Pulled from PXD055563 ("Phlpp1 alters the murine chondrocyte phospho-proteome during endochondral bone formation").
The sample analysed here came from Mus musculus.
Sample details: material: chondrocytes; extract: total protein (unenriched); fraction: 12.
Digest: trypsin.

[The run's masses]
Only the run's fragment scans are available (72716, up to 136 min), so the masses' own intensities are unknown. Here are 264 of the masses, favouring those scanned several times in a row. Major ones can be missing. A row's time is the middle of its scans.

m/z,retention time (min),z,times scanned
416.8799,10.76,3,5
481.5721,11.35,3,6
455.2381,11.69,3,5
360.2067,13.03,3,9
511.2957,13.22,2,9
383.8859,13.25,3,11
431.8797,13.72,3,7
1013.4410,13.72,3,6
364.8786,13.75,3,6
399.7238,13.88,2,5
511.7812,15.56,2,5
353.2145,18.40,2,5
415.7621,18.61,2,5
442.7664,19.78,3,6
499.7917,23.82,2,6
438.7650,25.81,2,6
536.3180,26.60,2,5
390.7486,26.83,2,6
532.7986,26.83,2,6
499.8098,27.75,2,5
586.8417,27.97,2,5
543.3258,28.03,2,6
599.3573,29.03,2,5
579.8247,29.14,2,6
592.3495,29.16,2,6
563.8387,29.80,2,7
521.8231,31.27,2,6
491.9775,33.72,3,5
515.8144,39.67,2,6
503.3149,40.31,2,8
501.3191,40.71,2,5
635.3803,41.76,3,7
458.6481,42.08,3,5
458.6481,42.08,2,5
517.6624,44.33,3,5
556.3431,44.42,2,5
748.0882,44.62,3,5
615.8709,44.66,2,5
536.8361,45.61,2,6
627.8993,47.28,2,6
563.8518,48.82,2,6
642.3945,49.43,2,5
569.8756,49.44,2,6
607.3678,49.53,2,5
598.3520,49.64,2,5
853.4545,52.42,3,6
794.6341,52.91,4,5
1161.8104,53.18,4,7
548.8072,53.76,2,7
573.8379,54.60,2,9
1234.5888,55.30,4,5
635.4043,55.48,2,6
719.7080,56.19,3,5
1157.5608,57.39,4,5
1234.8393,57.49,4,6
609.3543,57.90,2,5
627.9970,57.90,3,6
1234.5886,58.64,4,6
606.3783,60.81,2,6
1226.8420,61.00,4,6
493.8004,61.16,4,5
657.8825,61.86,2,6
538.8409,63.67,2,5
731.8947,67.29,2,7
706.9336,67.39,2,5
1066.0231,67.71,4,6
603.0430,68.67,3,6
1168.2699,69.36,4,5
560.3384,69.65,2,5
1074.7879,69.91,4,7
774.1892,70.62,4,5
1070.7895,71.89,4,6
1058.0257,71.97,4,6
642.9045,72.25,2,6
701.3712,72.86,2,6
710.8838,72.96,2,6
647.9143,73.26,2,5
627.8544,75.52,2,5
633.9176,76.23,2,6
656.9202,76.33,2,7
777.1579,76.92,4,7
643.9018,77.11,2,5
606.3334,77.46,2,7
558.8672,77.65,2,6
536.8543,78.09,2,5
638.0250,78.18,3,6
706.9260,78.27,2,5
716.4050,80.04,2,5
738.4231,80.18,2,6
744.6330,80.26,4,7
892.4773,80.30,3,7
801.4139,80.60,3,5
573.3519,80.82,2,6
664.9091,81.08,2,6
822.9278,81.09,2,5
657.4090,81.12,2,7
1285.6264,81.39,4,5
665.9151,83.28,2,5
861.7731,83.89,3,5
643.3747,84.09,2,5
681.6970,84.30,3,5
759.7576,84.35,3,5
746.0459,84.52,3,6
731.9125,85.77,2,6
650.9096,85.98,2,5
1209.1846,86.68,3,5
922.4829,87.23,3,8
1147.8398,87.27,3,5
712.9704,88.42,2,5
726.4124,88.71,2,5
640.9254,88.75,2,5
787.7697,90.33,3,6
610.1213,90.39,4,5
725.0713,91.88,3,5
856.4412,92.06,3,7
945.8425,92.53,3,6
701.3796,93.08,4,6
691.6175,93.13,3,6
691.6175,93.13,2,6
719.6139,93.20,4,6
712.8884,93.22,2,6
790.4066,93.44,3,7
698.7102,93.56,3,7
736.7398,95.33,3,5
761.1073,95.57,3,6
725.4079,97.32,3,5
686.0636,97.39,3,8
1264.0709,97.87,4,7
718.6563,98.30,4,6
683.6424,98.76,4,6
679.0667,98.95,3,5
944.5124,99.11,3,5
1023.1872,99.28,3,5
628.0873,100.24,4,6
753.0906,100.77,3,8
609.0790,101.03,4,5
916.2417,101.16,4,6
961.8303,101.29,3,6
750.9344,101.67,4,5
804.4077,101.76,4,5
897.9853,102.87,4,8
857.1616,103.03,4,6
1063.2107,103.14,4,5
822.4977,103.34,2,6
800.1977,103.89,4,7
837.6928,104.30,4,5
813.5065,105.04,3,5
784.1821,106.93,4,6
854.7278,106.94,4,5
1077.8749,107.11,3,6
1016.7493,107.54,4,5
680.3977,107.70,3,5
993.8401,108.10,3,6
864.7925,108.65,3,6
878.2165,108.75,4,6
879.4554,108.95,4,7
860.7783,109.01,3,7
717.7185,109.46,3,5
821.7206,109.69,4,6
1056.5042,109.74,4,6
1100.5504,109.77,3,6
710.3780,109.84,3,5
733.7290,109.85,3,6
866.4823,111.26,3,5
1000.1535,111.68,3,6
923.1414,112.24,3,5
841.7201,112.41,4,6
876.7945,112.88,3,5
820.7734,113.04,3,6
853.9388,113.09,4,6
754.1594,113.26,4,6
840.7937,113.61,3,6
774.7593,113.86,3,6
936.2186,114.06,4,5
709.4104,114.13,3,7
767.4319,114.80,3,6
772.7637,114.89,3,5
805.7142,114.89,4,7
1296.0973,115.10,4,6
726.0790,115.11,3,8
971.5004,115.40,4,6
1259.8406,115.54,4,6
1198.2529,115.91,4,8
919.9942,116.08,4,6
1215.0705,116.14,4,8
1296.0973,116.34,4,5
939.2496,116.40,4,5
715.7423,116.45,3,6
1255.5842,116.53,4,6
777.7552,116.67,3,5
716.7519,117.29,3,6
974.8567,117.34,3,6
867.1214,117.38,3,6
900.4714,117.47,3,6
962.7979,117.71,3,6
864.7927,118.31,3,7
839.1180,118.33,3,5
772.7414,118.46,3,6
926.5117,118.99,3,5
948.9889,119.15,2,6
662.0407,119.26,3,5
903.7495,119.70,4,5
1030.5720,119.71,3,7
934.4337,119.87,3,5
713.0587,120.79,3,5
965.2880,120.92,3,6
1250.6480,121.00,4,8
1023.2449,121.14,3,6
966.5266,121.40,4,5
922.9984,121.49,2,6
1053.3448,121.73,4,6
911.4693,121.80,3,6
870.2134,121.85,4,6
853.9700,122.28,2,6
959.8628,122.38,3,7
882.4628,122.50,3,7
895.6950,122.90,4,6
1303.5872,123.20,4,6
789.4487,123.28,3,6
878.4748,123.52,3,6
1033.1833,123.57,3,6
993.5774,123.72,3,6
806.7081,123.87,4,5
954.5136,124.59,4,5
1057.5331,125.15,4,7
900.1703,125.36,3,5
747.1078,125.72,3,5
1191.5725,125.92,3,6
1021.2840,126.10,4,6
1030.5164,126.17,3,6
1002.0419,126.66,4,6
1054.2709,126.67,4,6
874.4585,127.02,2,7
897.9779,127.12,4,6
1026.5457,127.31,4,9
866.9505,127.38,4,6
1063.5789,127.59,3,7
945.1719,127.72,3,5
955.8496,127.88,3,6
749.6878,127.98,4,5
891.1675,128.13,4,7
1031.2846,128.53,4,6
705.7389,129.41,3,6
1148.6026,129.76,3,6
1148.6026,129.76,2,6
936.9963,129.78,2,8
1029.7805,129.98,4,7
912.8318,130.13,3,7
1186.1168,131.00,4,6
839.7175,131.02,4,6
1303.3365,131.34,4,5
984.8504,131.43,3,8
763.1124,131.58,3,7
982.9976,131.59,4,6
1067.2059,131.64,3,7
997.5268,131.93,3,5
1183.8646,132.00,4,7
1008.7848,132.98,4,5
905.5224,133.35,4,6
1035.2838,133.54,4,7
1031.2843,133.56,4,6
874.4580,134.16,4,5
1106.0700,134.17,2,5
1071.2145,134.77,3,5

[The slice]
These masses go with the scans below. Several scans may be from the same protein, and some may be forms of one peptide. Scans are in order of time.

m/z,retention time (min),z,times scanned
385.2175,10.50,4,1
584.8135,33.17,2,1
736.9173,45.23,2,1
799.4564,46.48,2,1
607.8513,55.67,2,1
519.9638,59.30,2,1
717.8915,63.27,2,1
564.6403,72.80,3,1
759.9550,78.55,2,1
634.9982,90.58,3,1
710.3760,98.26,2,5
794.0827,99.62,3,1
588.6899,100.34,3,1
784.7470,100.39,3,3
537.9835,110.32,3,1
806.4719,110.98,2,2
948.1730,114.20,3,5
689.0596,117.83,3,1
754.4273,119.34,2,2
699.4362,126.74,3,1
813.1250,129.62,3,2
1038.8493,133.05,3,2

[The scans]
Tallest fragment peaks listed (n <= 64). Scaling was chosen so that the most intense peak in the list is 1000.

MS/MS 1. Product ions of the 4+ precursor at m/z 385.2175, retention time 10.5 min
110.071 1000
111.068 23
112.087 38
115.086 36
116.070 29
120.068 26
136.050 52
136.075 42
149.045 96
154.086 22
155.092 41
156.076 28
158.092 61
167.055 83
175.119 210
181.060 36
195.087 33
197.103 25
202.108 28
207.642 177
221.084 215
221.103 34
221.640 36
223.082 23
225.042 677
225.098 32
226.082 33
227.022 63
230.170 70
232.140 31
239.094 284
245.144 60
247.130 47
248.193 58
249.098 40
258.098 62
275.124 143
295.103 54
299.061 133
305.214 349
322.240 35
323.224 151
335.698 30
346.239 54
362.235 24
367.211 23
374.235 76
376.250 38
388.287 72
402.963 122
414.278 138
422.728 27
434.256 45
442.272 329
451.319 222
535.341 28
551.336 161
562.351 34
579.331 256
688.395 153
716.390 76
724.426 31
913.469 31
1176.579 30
Peak labels: 110.071 -> immonium H, 221.640 -> b1²⁺, 305.214 -> cleaved tag, 414.278 -> a1, 422.728 -> b4²⁺, 442.272 -> b1, 451.319 -> y1, 551.336 -> a2, 562.351 -> y2-H2O, 579.331 -> b2, 688.395 -> a3, 716.390 -> b3
Peptide call: (+304.21)-HHHQNEK(+304.21) [95%]
Source protein: Sodium bicarbonate cotransporter 3 (Slc4a7, Q8BTY2)

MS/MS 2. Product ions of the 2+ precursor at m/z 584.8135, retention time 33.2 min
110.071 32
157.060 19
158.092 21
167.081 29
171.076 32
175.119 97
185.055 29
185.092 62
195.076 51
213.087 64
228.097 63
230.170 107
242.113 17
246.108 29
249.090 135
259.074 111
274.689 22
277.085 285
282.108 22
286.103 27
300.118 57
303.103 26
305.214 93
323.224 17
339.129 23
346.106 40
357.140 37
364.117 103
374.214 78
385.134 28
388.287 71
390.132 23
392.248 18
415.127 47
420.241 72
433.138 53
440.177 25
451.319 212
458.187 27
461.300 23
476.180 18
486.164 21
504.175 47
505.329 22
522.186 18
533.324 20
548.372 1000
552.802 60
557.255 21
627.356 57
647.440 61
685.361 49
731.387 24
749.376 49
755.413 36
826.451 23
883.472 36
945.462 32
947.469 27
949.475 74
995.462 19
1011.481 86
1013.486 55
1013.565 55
Peak labels: 213.087 -> b2-CH4SO, 228.097 -> int. SSA-H2O, 246.108 -> int. SSA, 249.090 -> a2, 259.074 -> b2-H2O, 277.085 -> b2, 300.118 -> b3-CH4SO, 305.214 -> cleaved tag, 346.106 -> b3-H2O, 364.117 -> b3, 433.138 -> b4-H2O, 451.319 -> y1, 458.187 -> b5-CH4SO, 504.175 -> b5-H2O, 522.186 -> b5, 548.372 -> y2, 557.255 -> b6-CH4SO, 647.440 -> y3
Peptide call: M(+15.99)ESSAVPK(+304.21) [99%]
Source protein: Splicing factor 3B subunit 2 (Sf3b2, Q3UJB0)

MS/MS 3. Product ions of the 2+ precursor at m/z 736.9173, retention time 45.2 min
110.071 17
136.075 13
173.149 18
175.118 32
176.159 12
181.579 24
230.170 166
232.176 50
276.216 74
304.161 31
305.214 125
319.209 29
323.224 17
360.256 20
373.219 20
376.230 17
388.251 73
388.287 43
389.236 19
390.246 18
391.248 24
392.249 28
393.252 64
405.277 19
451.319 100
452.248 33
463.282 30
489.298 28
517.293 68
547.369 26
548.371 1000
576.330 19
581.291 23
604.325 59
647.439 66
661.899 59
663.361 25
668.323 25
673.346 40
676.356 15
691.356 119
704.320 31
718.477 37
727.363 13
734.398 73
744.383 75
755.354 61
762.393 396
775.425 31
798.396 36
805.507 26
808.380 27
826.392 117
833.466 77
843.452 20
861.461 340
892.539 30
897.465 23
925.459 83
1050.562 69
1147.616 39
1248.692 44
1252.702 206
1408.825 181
Against scan 2, this peptide measures about 304.21 Da heavier. Recurring here: that scan's y1, y2 and y3. Shifted by that mass: that scan's b2 to 581.291, b3 to 668.323, b5 to 826.392.
Peak labels: 305.214 -> cleaved tag, 451.319 -> y1, 452.248 -> b1, 517.293 -> b2-CH4SO, 548.371 -> y2, 581.291 -> b2, 604.325 -> b3-CH4SO, 647.439 -> y3, 668.323 -> b3, 691.356 -> b4-CH4SO, 718.477 -> y4, 727.363 -> a4, 755.354 -> b4, 762.393 -> b5-CH4SO, 798.396 -> a5, 805.507 -> y5, 808.380 -> b5-H2O, 826.392 -> b5, 861.461 -> b6-CH4SO, 892.539 -> y6, 897.465 -> a6, 925.459 -> b6
Peptide call: (+304.21)-M(+15.99)ESSAVPK(+304.21) [99%]
Source protein: Splicing factor 3B subunit 2 (Sf3b2, Q3UJB0)

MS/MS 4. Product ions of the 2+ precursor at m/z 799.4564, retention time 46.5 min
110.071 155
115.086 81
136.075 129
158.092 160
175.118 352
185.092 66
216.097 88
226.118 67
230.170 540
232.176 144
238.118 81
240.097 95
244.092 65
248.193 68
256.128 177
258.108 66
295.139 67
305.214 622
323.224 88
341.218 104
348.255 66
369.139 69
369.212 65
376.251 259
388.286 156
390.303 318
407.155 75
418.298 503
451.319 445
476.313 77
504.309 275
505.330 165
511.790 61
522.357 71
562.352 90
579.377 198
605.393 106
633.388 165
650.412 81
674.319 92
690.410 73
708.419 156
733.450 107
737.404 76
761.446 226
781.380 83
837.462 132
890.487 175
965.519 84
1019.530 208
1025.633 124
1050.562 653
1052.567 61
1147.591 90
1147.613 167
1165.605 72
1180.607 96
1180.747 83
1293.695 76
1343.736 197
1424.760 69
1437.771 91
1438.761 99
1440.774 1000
Peak labels: 305.214 -> cleaved tag, 390.303 -> a1, 418.298 -> b1, 451.319 -> y1, 505.330 -> b2, 562.352 -> y2-NH3, 579.377 -> y2, 605.393 -> a3, 633.388 -> b3, 690.410 -> y3-H2O, 708.419 -> y3, 733.450 -> a4, 761.446 -> b4, 837.462 -> y4, 890.487 -> b5, 965.519 -> y5, 1019.530 -> b6, 1147.591 -> b7, 1180.607 -> y7
Peptide call: (+304.21)-LSQQEEQK(+304.21) [99%]
Source protein: Lysine-specific demethylase PHF2 (Phf2, Q9WTU0)

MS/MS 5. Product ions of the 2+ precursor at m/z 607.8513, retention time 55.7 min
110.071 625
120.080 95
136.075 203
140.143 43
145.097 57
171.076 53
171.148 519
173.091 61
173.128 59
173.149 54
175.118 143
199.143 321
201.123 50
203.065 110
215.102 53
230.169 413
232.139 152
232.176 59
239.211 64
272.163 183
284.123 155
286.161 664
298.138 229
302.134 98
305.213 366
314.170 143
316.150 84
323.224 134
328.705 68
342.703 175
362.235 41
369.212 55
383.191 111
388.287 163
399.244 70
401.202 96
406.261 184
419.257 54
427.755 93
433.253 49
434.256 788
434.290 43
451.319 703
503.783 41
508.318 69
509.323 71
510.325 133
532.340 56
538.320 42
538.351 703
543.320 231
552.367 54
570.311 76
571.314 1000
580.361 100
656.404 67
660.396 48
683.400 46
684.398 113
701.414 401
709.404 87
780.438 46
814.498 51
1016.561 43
Peak labels: 136.075 -> immonium Y, 171.148 -> a2, 199.143 -> b2, 284.123 -> int. VDS-H2O, 298.138 -> int. DSL-H2O, 302.134 -> int. VDS, 305.213 -> cleaved tag, 314.170 -> b3, 316.150 -> int. DSL, 383.191 -> b4-H2O, 401.202 -> b4, 434.290 -> y1-NH3, 451.319 -> y1, 538.351 -> y2, 683.400 -> y3-H2O, 701.414 -> y3, 814.498 -> y4, 1016.561 -> y6
Peptide call: VVDSLYSK(+304.21) [99%]
Source protein: 26S proteasome non-ATPase regulatory subunit 11 (Psmd11, Q8BG32)

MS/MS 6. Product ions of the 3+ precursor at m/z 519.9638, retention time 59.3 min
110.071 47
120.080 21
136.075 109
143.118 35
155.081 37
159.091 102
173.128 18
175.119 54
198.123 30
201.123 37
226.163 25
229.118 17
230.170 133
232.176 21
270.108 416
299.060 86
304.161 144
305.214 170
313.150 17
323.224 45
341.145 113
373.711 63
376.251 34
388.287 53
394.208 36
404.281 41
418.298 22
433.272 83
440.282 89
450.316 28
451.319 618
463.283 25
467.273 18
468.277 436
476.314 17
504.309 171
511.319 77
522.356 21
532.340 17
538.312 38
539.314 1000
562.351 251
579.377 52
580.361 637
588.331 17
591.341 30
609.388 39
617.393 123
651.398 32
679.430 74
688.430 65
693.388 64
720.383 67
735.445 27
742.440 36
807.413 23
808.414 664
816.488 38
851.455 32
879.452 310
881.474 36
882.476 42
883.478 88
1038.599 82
Peak labels: 136.075 -> immonium Y, 155.081 -> int. PG, 201.123 -> int. VE-CO, 226.163 -> y1²⁺, 229.118 -> int. VE, 270.108 -> int. PGD, 305.214 -> cleaved tag, 341.145 -> int. APGD, 440.282 -> a1, 451.319 -> y1, 468.277 -> b1, 511.319 -> a2, 539.314 -> b2, 562.351 -> y2-H2O, 580.361 -> y2, 679.430 -> y3, 693.388 -> b4, 808.414 -> b5, 851.455 -> a6, 879.452 -> b6
Peptide call: (+304.21)-YAPGDAVEK(+304.21) [99%]
Source protein: RNA cytidine acetyltransferase (Nat10, Q8K224)

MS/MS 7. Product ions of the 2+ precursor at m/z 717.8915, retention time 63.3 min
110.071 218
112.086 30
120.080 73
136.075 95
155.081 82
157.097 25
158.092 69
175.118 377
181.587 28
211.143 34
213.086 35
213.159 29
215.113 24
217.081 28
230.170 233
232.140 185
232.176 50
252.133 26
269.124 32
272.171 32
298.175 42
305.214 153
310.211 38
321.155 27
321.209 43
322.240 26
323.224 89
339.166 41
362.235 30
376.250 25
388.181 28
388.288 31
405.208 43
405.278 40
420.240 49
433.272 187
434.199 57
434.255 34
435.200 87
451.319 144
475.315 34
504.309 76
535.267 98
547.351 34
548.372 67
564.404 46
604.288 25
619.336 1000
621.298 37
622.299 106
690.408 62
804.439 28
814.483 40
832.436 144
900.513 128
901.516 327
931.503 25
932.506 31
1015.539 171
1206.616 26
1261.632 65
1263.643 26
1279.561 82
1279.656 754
Peak labels: 112.086 -> immonium R-NH3, 158.092 -> y1-NH3, 175.118 -> y1, 305.214 -> cleaved tag, 388.181 -> y3-NH3, 405.208 -> y3, 420.240 -> b1, 535.267 -> b2, 604.288 -> b3-H2O, 622.299 -> b3, 804.439 -> a5, 832.436 -> b5, 900.513 -> y8, 931.503 -> b6, 1015.539 -> y9
Peptide call: (+304.21)-DDSPLVVTER [99%]
Source protein: Leucine-rich repeats and immunoglobulin-like domains protein 3 (Lrig3, Q6P1C6)

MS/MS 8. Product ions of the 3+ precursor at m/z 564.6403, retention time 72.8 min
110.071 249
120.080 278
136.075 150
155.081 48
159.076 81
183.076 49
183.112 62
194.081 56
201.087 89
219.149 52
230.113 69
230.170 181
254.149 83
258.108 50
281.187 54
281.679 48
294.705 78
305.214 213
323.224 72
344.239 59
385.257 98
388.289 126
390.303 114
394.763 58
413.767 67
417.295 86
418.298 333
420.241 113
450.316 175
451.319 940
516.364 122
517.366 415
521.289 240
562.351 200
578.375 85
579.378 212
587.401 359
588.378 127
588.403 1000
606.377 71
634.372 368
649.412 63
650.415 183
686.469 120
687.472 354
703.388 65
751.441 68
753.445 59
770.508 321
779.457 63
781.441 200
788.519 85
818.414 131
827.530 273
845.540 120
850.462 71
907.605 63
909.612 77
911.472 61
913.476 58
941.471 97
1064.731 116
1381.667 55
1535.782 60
Peak labels: 110.071 -> immonium H, 120.080 -> immonium F, 136.075 -> immonium Y, 305.214 -> cleaved tag, 420.241 -> b1, 451.319 -> y1, 521.289 -> b2, 588.378 -> y2, 606.377 -> a3, 634.372 -> b3, 751.441 -> y3, 753.445 -> a4, 781.441 -> b4, 911.472 -> y4, 913.476 -> a5, 941.471 -> b5
Peptide call: (+304.21)-DTLFC(+57.02)YHK(+304.21) [99%]
Source protein: RNA cytidine acetyltransferase (Nat10, Q8K224)

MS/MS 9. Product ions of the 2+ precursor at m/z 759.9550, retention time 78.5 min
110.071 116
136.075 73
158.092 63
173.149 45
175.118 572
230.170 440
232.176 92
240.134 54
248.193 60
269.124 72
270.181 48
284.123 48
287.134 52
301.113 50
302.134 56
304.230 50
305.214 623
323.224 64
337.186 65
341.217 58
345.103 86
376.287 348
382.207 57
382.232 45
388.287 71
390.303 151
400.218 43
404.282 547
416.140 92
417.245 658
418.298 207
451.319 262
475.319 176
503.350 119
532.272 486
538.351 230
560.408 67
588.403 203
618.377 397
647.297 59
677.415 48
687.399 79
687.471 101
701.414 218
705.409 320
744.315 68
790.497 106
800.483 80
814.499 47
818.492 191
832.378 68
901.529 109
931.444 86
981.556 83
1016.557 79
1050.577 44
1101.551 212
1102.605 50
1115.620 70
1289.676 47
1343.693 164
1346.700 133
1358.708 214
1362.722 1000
Against scan 5, this peptide measures about 304.21 Da heavier. Recurring here: scan 5's y1, y2, y3, y4 and y6. Shifted by that mass: scan 5's b2 to 503.350, b3 to 618.377, b4 to 705.409.
Peak labels: 136.075 -> immonium Y, 284.123 -> int. VDS-H2O, 302.134 -> int. VDS, 305.214 -> cleaved tag, 376.287 -> a1, 404.282 -> b1, 451.319 -> y1, 503.350 -> b2, 538.351 -> y2, 618.377 -> b3, 677.415 -> a4, 687.399 -> b4-H2O, 701.414 -> y3, 705.409 -> b4, 790.497 -> a5, 800.483 -> b5-H2O, 814.499 -> y4, 818.492 -> b5, 901.529 -> y5, 981.556 -> b6, 1016.557 -> y6, 1050.577 -> b7-H2O, 1115.620 -> y7
Peptide call: (+304.21)-VVDSLYSK(+304.21) [99%]
Source protein: 26S proteasome non-ATPase regulatory subunit 11 (Psmd11, Q8BG32)

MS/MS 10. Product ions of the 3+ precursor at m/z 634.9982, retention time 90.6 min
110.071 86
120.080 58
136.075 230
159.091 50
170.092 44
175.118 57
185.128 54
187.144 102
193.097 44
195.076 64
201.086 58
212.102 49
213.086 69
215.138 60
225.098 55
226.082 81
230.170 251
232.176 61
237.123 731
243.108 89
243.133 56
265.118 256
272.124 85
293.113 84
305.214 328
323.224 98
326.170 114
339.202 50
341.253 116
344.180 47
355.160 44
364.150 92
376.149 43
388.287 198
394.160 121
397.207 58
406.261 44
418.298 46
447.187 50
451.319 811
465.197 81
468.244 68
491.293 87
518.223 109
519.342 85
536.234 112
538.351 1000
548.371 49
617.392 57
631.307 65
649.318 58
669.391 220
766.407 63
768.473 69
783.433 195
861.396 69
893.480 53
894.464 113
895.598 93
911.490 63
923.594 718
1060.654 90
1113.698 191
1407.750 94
Peak labels: 136.075 -> immonium Y, 185.128 -> int. AL, 187.144 -> int. TI-CO, 201.086 -> int. EA, 215.138 -> int. TI, 237.123 -> a2, 243.108 -> int. QN, 243.133 -> int. LE, 265.118 -> b2, 272.124 -> int. EAA, 293.113 -> int. YE, 305.214 -> cleaved tag, 326.170 -> int. LET-H2O, 344.180 -> int. LET, 364.150 -> int. YEA, 376.149 -> b3-H2O, 394.160 -> b3, 447.187 -> b4-H2O, 451.319 -> y1, 465.197 -> b4, 518.223 -> b5-H2O, 536.234 -> b5, 538.351 -> y2, 631.307 -> b6-H2O, 649.318 -> b6, 669.391 -> y3, 766.407 -> y4-NH3, 783.433 -> y4, 861.396 -> b8-H2O, 893.480 -> y5-H2O, 894.464 -> y5-NH3, 911.490 -> y5
Peptide call: TYEAALETIQNMSK(+304.21) [99%]
Source protein: 26S proteasome non-ATPase regulatory subunit 11 (Psmd11, Q8BG32)

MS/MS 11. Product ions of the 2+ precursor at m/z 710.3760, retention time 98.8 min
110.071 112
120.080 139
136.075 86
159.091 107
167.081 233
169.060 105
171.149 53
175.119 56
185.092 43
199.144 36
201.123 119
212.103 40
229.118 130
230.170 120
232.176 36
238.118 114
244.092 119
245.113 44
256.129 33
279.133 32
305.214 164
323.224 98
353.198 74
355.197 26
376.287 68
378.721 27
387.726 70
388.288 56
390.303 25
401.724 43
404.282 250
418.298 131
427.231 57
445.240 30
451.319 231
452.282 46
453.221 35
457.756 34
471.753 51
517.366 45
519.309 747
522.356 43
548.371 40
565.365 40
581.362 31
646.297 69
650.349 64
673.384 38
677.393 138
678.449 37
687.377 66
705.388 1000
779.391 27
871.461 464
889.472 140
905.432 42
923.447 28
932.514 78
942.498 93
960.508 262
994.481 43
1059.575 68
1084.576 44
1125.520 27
Peak labels: -
Peptide call: no reliable match

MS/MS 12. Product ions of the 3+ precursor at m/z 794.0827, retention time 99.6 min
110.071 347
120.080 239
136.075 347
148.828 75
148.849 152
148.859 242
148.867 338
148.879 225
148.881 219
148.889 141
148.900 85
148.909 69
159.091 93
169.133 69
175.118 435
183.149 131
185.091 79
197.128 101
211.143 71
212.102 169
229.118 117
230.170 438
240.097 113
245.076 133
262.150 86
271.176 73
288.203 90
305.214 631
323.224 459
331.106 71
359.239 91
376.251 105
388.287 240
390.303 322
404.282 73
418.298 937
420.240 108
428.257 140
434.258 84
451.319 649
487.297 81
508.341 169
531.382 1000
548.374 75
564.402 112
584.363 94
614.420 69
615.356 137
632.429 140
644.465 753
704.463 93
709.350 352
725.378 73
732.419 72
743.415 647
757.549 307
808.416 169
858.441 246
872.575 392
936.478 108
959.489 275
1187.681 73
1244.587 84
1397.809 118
Peak labels: 175.118 -> y1, 229.118 -> int. LD, 245.076 -> int. DE, 271.176 -> y2-NH3, 288.203 -> y2, 305.214 -> cleaved tag, 359.239 -> y3, 390.303 -> a1, 418.298 -> b1, 487.297 -> y4, 531.382 -> b2, 615.356 -> y5, 644.465 -> b3, 743.415 -> y7, 757.549 -> b4, 858.441 -> y8, 872.575 -> b5, 959.489 -> y9, 1187.681 -> b8, 1244.587 -> y12-CH4SO
Peptide call: (+304.21)-IIILDEADSM(+15.99)TDGAQQALR [99%]
Source protein: Replication factor C subunit 2 (Rfc2, Q9WUK4)

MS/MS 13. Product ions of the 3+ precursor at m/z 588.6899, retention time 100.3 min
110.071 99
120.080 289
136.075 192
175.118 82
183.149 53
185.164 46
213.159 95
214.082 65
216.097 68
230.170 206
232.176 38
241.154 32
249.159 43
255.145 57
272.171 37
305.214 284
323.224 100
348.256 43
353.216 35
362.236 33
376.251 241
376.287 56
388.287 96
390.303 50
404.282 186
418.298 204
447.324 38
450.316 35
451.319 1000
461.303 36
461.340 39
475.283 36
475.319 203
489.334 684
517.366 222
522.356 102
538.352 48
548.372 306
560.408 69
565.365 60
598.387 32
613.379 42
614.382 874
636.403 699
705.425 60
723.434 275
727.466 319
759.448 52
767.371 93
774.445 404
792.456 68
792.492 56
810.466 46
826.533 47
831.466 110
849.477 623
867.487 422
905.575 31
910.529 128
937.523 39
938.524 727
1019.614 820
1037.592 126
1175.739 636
Peak labels: 120.080 -> immonium F, 136.075 -> immonium Y, 185.164 -> int. VL-CO, 213.159 -> int. VL, 216.097 -> int. SGA, 305.214 -> cleaved tag, 348.256 -> a1, 376.251 -> b1, 451.319 -> y1, 461.340 -> a2, 489.334 -> b2, 614.382 -> y2, 636.403 -> b3, 705.425 -> b4-H2O, 723.434 -> b4, 727.466 -> y3, 792.456 -> b5-H2O, 810.466 -> b5, 826.533 -> y4, 849.477 -> b6-H2O, 867.487 -> b6, 910.529 -> a7, 938.524 -> b7, 1037.592 -> b8
Peptide call: (+304.21)-ALFSSGAVLYK(+304.21) [99%]
Source protein: Squalene monooxygenase (Sqle, P52019)

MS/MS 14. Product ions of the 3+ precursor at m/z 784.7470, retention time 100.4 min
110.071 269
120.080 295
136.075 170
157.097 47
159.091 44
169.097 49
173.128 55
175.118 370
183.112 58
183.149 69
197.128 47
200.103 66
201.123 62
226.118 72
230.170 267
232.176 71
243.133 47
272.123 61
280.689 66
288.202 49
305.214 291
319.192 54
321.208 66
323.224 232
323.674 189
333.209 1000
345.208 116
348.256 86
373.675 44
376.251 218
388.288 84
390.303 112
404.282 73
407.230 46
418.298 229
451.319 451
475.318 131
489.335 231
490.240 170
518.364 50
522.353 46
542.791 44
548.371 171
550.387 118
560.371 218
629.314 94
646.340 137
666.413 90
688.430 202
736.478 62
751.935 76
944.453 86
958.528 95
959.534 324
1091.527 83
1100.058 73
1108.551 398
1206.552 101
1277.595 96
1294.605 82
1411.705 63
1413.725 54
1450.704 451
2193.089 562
Peak labels: 120.080 -> immonium F, 159.091 -> immonium W, 175.118 -> y1, 272.123 -> int. VDG, 305.214 -> cleaved tag, 323.674 -> y4²⁺, 348.256 -> a1, 376.251 -> b1, 489.335 -> b2, 490.240 -> y3, 560.371 -> b3, 629.314 -> y4-NH3, 646.340 -> y4, 688.430 -> b4, 944.453 -> y7-NH3, 1091.527 -> y8-NH3, 1108.551 -> y8, 1206.552 -> y9-NH3, 1277.595 -> y10-NH3, 1294.605 -> y10, 1450.704 -> y12
Peptide call: (+304.21)-ALAQVDGVADFTVDRWER [99%]
Source protein: Oxygen-dependent coproporphyrinogen-III oxidase, mitochondrial (Cpox, P36552)

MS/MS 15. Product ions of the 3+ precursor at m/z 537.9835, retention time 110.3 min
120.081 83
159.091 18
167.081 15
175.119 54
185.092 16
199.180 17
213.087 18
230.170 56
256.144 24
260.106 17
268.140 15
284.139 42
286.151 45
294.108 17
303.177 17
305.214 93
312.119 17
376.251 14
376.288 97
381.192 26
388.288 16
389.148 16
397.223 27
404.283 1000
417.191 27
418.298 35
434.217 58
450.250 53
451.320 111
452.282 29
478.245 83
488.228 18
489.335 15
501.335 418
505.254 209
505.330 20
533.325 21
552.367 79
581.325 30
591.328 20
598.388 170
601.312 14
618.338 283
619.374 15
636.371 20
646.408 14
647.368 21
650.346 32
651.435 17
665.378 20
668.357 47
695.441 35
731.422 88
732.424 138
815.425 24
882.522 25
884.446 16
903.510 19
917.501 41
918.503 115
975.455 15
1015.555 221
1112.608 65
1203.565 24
Peak labels: 159.091 -> immonium W, 175.119 -> y1, 256.144 -> int. PW-CO, 260.106 -> int. MQ, 284.139 -> int. PW, 286.151 -> y2-NH3, 303.177 -> y2, 305.214 -> cleaved tag, 376.288 -> a1, 381.192 -> int. PPW, 397.223 -> int. PWL, 404.283 -> b1, 417.191 -> y3-NH3, 434.217 -> y3, 478.245 -> int. PPPW, 488.228 -> y4-NH3, 501.335 -> b2, 505.254 -> y4, 591.328 -> int. PPPWL, 598.388 -> b3, 601.312 -> y5-NH3, 618.338 -> y5, 695.441 -> b4, 731.422 -> y6, 917.501 -> y7
Peptide call: (+304.21)-VPPPWLIAMQR [99%]
Source protein: Splicing factor 3B subunit 2 (Sf3b2, Q3UJB0)

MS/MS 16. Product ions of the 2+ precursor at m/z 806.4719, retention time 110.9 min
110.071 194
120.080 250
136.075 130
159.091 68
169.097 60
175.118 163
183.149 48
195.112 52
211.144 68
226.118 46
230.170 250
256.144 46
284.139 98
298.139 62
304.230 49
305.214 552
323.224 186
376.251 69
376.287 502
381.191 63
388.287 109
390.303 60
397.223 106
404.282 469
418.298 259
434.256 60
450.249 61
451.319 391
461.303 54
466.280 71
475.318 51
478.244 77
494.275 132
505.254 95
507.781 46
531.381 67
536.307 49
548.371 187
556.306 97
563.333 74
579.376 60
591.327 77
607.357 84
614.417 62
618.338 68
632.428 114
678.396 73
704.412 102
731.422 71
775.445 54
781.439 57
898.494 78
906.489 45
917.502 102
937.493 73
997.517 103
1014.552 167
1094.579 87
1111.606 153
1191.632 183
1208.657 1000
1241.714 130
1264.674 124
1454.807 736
The same neutral mass as scan 15, at another charge. The peaks in common include scan 15's b1, y1, y4, y5, y6 and y7.
Peak labels: 159.091 -> immonium W, 175.118 -> y1, 305.214 -> cleaved tag, 376.287 -> a1, 381.191 -> int. PPW, 397.223 -> int. PWL, 404.282 -> b1, 478.244 -> int. PPPW, 494.275 -> int. PPWL, 505.254 -> y4, 507.781 -> y8²⁺, 556.306 -> y9²⁺, 591.327 -> int. PPPWL, 607.357 -> int. PPWLI, 618.338 -> y5, 678.396 -> int. PPWLIA, 704.412 -> int. PPPWLI, 731.422 -> y6, 917.502 -> y7, 1014.552 -> y8, 1094.579 -> y9-NH3, 1111.606 -> y9, 1191.632 -> y10-NH3, 1208.657 -> y10
Peptide call: (+304.21)-VPPPWLIAMQR [99%]
Source protein: Splicing factor 3B subunit 2 (Sf3b2, Q3UJB0)

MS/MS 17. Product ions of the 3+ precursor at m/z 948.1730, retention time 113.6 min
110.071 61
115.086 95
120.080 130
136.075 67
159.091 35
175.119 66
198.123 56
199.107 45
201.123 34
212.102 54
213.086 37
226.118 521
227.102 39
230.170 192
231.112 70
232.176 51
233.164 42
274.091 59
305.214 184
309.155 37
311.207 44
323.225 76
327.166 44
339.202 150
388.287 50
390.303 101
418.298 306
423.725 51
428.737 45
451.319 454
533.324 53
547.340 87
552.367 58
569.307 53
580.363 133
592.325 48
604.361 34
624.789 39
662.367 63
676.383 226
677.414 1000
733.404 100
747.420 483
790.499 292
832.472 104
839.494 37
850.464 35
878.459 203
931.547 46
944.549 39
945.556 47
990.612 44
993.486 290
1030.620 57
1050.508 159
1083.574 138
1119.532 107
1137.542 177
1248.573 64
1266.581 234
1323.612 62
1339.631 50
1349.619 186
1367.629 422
Peak labels: 120.080 -> immonium F, 198.123 -> int. PQ-CO, 199.107 -> int. TP, 201.123 -> int. TV, 226.118 -> int. PQ, 227.102 -> int. PE, 305.214 -> cleaved tag, 309.155 -> int. TPQ-H2O, 327.166 -> int. TPQ, 339.202 -> int. PQL, 390.303 -> a1, 418.298 -> b1, 451.319 -> y1, 547.340 -> b2, 580.363 -> y2, 676.383 -> b3, 677.414 -> y3, 747.420 -> b4, 790.499 -> y4, 850.464 -> a5, 878.459 -> b5, 990.612 -> y6, 993.486 -> b6, 1050.508 -> b7, 1119.532 -> b8-H2O, 1137.542 -> b8, 1248.573 -> b9-H2O, 1266.581 -> b9, 1339.631 -> a10, 1349.619 -> b10-H2O, 1367.629 -> b10
Peptide call: (+304.21)-IEEAMDGSETPQLFTVLPEK(+304.21) [99%]
Source protein: Splicing factor 3B subunit 2 (Sf3b2, Q3UJB0)

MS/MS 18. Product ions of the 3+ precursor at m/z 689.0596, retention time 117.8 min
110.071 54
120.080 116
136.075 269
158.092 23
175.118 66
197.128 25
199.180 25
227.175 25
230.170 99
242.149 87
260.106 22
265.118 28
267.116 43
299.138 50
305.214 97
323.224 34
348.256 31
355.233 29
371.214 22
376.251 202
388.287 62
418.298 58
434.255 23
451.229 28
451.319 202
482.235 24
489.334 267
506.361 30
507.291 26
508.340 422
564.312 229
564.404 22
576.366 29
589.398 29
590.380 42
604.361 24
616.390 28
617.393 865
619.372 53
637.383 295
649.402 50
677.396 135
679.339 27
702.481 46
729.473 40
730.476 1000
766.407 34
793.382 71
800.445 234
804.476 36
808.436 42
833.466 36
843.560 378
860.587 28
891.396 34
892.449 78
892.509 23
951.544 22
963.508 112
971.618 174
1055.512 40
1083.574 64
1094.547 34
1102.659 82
Peak labels: 136.075 -> immonium Y, 199.180 -> int. LL-CO, 227.175 -> int. LL, 242.149 -> int. LQ, 260.106 -> int. QM, 305.214 -> cleaved tag, 348.256 -> a1, 355.233 -> int. LQL, 376.251 -> b1, 451.319 -> y1, 489.334 -> b2, 508.340 -> y2, 589.398 -> a3, 617.393 -> b3, 619.372 -> y3-H2O, 637.383 -> y3, 702.481 -> a4, 730.476 -> b4, 800.445 -> y4, 843.560 -> b5, 963.508 -> y5, 971.618 -> b6, 1094.547 -> y6, 1102.659 -> b7
Peptide call: (+304.21)-ALQLLQMYYEGK(+304.21) [99%]
Source protein: RNA cytidine acetyltransferase (Nat10, Q8K224)

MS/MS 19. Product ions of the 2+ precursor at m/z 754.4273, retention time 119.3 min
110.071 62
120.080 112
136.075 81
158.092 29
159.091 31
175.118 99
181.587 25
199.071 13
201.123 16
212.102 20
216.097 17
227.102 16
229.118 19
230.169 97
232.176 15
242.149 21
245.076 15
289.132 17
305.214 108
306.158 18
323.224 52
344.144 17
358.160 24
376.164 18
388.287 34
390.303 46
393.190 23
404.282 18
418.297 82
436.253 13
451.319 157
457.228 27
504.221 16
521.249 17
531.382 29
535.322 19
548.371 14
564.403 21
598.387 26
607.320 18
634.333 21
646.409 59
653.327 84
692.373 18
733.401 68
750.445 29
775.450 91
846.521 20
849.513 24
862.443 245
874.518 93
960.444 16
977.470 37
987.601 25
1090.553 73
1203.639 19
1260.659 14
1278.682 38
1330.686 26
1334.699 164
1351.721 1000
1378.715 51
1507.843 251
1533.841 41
Peak labels: 158.092 -> y1-NH3, 175.118 -> y1, 289.132 -> y2-NH3, 305.214 -> cleaved tag, 306.158 -> y2, 344.144 -> int. DEV, 358.160 -> int. LDE, 376.164 -> y3-NH3, 390.303 -> a1, 393.190 -> y3, 418.297 -> b1, 457.228 -> int. LDEV, 504.221 -> y4-NH3, 521.249 -> y4, 531.382 -> b2, 634.333 -> y5, 646.409 -> b3, 733.401 -> y6, 775.450 -> b4, 846.521 -> a5, 862.443 -> y7, 874.518 -> b5, 960.444 -> y8-NH3, 977.470 -> y8, 987.601 -> b6, 1090.553 -> y9, 1507.843 -> parent
Peptide call: (+304.21)-LLDEVIQSMR [99%]
Source protein: Exosome complex component RRP43 (Exosc8, Q9D753)

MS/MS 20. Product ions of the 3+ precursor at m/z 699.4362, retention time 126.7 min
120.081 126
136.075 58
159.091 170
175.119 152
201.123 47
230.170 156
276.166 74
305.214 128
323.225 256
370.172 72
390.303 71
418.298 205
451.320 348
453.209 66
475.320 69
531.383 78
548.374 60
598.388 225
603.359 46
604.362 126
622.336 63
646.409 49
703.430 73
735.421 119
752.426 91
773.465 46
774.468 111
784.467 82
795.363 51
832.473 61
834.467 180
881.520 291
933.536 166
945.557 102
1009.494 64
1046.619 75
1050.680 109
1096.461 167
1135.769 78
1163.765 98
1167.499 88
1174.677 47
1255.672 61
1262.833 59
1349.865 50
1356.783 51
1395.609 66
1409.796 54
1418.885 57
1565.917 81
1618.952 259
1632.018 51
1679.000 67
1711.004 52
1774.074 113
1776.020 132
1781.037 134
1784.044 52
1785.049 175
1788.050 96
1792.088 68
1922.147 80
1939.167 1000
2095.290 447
Peak labels: 451.320 -> y1, 703.430 -> b3, 832.473 -> b4, 881.520 -> y5, 945.557 -> b5
Peptide call: (+304.21)-ELREILRTVETK(+304.21) selected as M+1 [45%]
Source protein: Tetratricopeptide repeat protein 7A (Ttc7a, Q8BGB2), if the peptide is right

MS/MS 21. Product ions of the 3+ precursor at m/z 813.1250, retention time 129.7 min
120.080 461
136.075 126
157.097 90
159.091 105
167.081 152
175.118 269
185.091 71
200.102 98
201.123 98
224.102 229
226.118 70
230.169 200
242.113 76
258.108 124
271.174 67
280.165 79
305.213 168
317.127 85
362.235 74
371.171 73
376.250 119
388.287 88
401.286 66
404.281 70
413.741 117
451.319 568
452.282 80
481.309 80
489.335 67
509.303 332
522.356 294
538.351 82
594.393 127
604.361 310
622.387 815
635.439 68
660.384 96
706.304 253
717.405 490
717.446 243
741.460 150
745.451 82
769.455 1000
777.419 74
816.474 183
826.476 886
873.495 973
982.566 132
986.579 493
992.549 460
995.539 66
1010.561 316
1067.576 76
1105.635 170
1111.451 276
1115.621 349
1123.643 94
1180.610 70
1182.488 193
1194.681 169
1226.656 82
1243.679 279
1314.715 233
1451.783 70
Peak labels: 120.080 -> immonium F, 157.097 -> int. GV, 167.081 -> int. PS-H2O, 175.118 -> y1, 185.091 -> int. PS, 200.102 -> int. AQ, 201.123 -> int. SL, 224.102 -> int. GPS-H2O, 242.113 -> int. GPS, 258.108 -> int. QE, 271.174 -> y2-NH3, 305.213 -> cleaved tag, 317.127 -> int. VGC(+57.02), 362.235 -> b1, 401.286 -> y3, 481.309 -> a2, 509.303 -> b2, 594.393 -> a3, 622.387 -> b3, 660.384 -> y5, 717.405 -> y6, 741.460 -> a4, 769.455 -> b4, 816.474 -> y7, 826.476 -> b5, 873.495 -> y8, 982.566 -> a7, 986.579 -> y9, 992.549 -> b7-H2O, 1010.561 -> b7, 1105.635 -> b8-H2O, 1115.621 -> y10, 1123.643 -> b8, 1194.681 -> b9, 1226.656 -> y11-NH3, 1243.679 -> y11, 1314.715 -> y12, 1451.783 -> b11
Peptide call: (+304.21)-GFLFGPSLAQELGVGC(+57.02)VLIR [99%]
Source protein: Adenine phosphoribosyltransferase (Aprt, P08030)

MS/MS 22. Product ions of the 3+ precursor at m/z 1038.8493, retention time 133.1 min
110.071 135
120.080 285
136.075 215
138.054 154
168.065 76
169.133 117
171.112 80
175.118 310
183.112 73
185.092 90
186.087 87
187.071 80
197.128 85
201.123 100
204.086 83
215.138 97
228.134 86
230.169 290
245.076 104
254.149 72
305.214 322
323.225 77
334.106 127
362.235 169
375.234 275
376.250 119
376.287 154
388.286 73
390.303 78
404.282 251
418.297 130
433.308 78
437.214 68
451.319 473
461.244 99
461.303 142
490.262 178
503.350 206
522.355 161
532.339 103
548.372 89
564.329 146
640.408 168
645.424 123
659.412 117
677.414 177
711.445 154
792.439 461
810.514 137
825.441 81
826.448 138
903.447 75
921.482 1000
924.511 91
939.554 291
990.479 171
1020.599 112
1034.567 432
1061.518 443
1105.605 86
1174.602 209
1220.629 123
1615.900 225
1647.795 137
Peak labels: 175.118 -> y1, 183.112 -> int. SI-H2O, 186.087 -> int. GQ, 187.071 -> int. AD, 197.128 -> int. TL-H2O, 201.123 -> int. SI, 215.138 -> int. TL, 245.076 -> int. DE, 305.214 -> cleaved tag, 334.106 -> int. ADM(+15.99), 375.234 -> y3, 376.250 -> b1, 490.262 -> y4, 564.329 -> b3, 677.414 -> b4, 792.439 -> b5, 903.447 -> y8, 921.482 -> b6, 990.479 -> y9, 1034.567 -> b7, 1061.518 -> y10, 1105.605 -> b8, 1174.602 -> y11, 1220.629 -> b9, 1647.795 -> y15
Peptide call: (+304.21)-ASTLDEIADM(+15.99)VLDNMIASGQLDDSIR selected as M+1 [90%] / (+304.21)-ASTLDEIADMVLDNM(+15.99)IASGQLDDSIR selected as M+1 [5%]
Same sequence; the site is what is uncertain.
Source protein: Sodium bicarbonate cotransporter 3 (Slc4a7, Q8BTY2)

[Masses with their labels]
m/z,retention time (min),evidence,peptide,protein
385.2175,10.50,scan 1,(+304.21)-HHHQNEK(+304.21),Slc4a7
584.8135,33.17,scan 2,M(+15.99)ESSAVPK(+304.21),Sf3b2
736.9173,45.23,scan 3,(+304.21)-M(+15.99)ESSAVPK(+304.21),Sf3b2
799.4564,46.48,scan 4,(+304.21)-LSQQEEQK(+304.21),Phf2
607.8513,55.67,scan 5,VVDSLYSK(+304.21),Psmd11
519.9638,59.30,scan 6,(+304.21)-YAPGDAVEK(+304.21),Nat10
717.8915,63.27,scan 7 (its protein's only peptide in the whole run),(+304.21)-DDSPLVVTER,Lrig3 (rests on one peptide)
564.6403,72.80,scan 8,(+304.21)-DTLFC(+57.02)YHK(+304.21),Nat10
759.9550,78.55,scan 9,(+304.21)-VVDSLYSK(+304.21),Psmd11
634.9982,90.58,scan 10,TYEAALETIQNMSK(+304.21),Psmd11
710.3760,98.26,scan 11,unlabelled,-
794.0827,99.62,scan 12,(+304.21)-IIILDEADSM(+15.99)TDGAQQALR,Rfc2
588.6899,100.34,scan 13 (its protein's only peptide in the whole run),(+304.21)-ALFSSGAVLYK(+304.21),Sqle (rests on one peptide)
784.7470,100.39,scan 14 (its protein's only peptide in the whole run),(+304.21)-ALAQVDGVADFTVDRWER,Cpox (rests on one peptide)
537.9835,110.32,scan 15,(+304.21)-VPPPWLIAMQR,Sf3b2
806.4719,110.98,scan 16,(+304.21)-VPPPWLIAMQR,Sf3b2
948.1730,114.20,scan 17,(+304.21)-IEEAMDGSETPQLFTVLPEK(+304.21),Sf3b2
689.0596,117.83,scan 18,(+304.21)-ALQLLQMYYEGK(+304.21),Nat10
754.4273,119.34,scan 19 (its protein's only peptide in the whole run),(+304.21)-LLDEVIQSMR,Exosc8 (rests on one peptide)
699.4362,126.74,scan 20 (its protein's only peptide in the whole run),(+304.21)-ELREILRTVETK(+304.21) selected as M+1 (only a guess),"Ttc7a, if the peptide is right (rests on one peptide)"
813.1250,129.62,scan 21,(+304.21)-GFLFGPSLAQELGVGC(+57.02)VLIR,Aprt
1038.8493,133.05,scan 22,(+304.21)-ASTLDEIADM(+15.99)VLDNMIASGQLDDSIR selected as M+1 (site uncertain),Slc4a7

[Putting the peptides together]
- Scans 1 and 22: 2 peptides of Sodium bicarbonate cotransporter 3 (Slc4a7, Q8BTY2). These scans cover residues 185-210 and 221-227 of its 1034 residues.
- Scans 2, 3, 15, 16 and 17: 3 peptides of Splicing factor 3B subunit 2 (Sf3b2, Q3UJB0). These scans cover residues 396-403, 611-621 and 754-773 of its 878 residues.
- Scans 5, 9 and 10: 2 peptides of 26S proteasome non-ATPase regulatory subunit 11 (Psmd11, Q8BG32). These scans cover residues 396-417 of its 422 residues.
- Scans 6, 8 and 18: 3 peptides of RNA cytidine acetyltransferase (Nat10, Q8K224). These scans cover residues 471-479, 513-520 and 644-655 of its 1024 residues.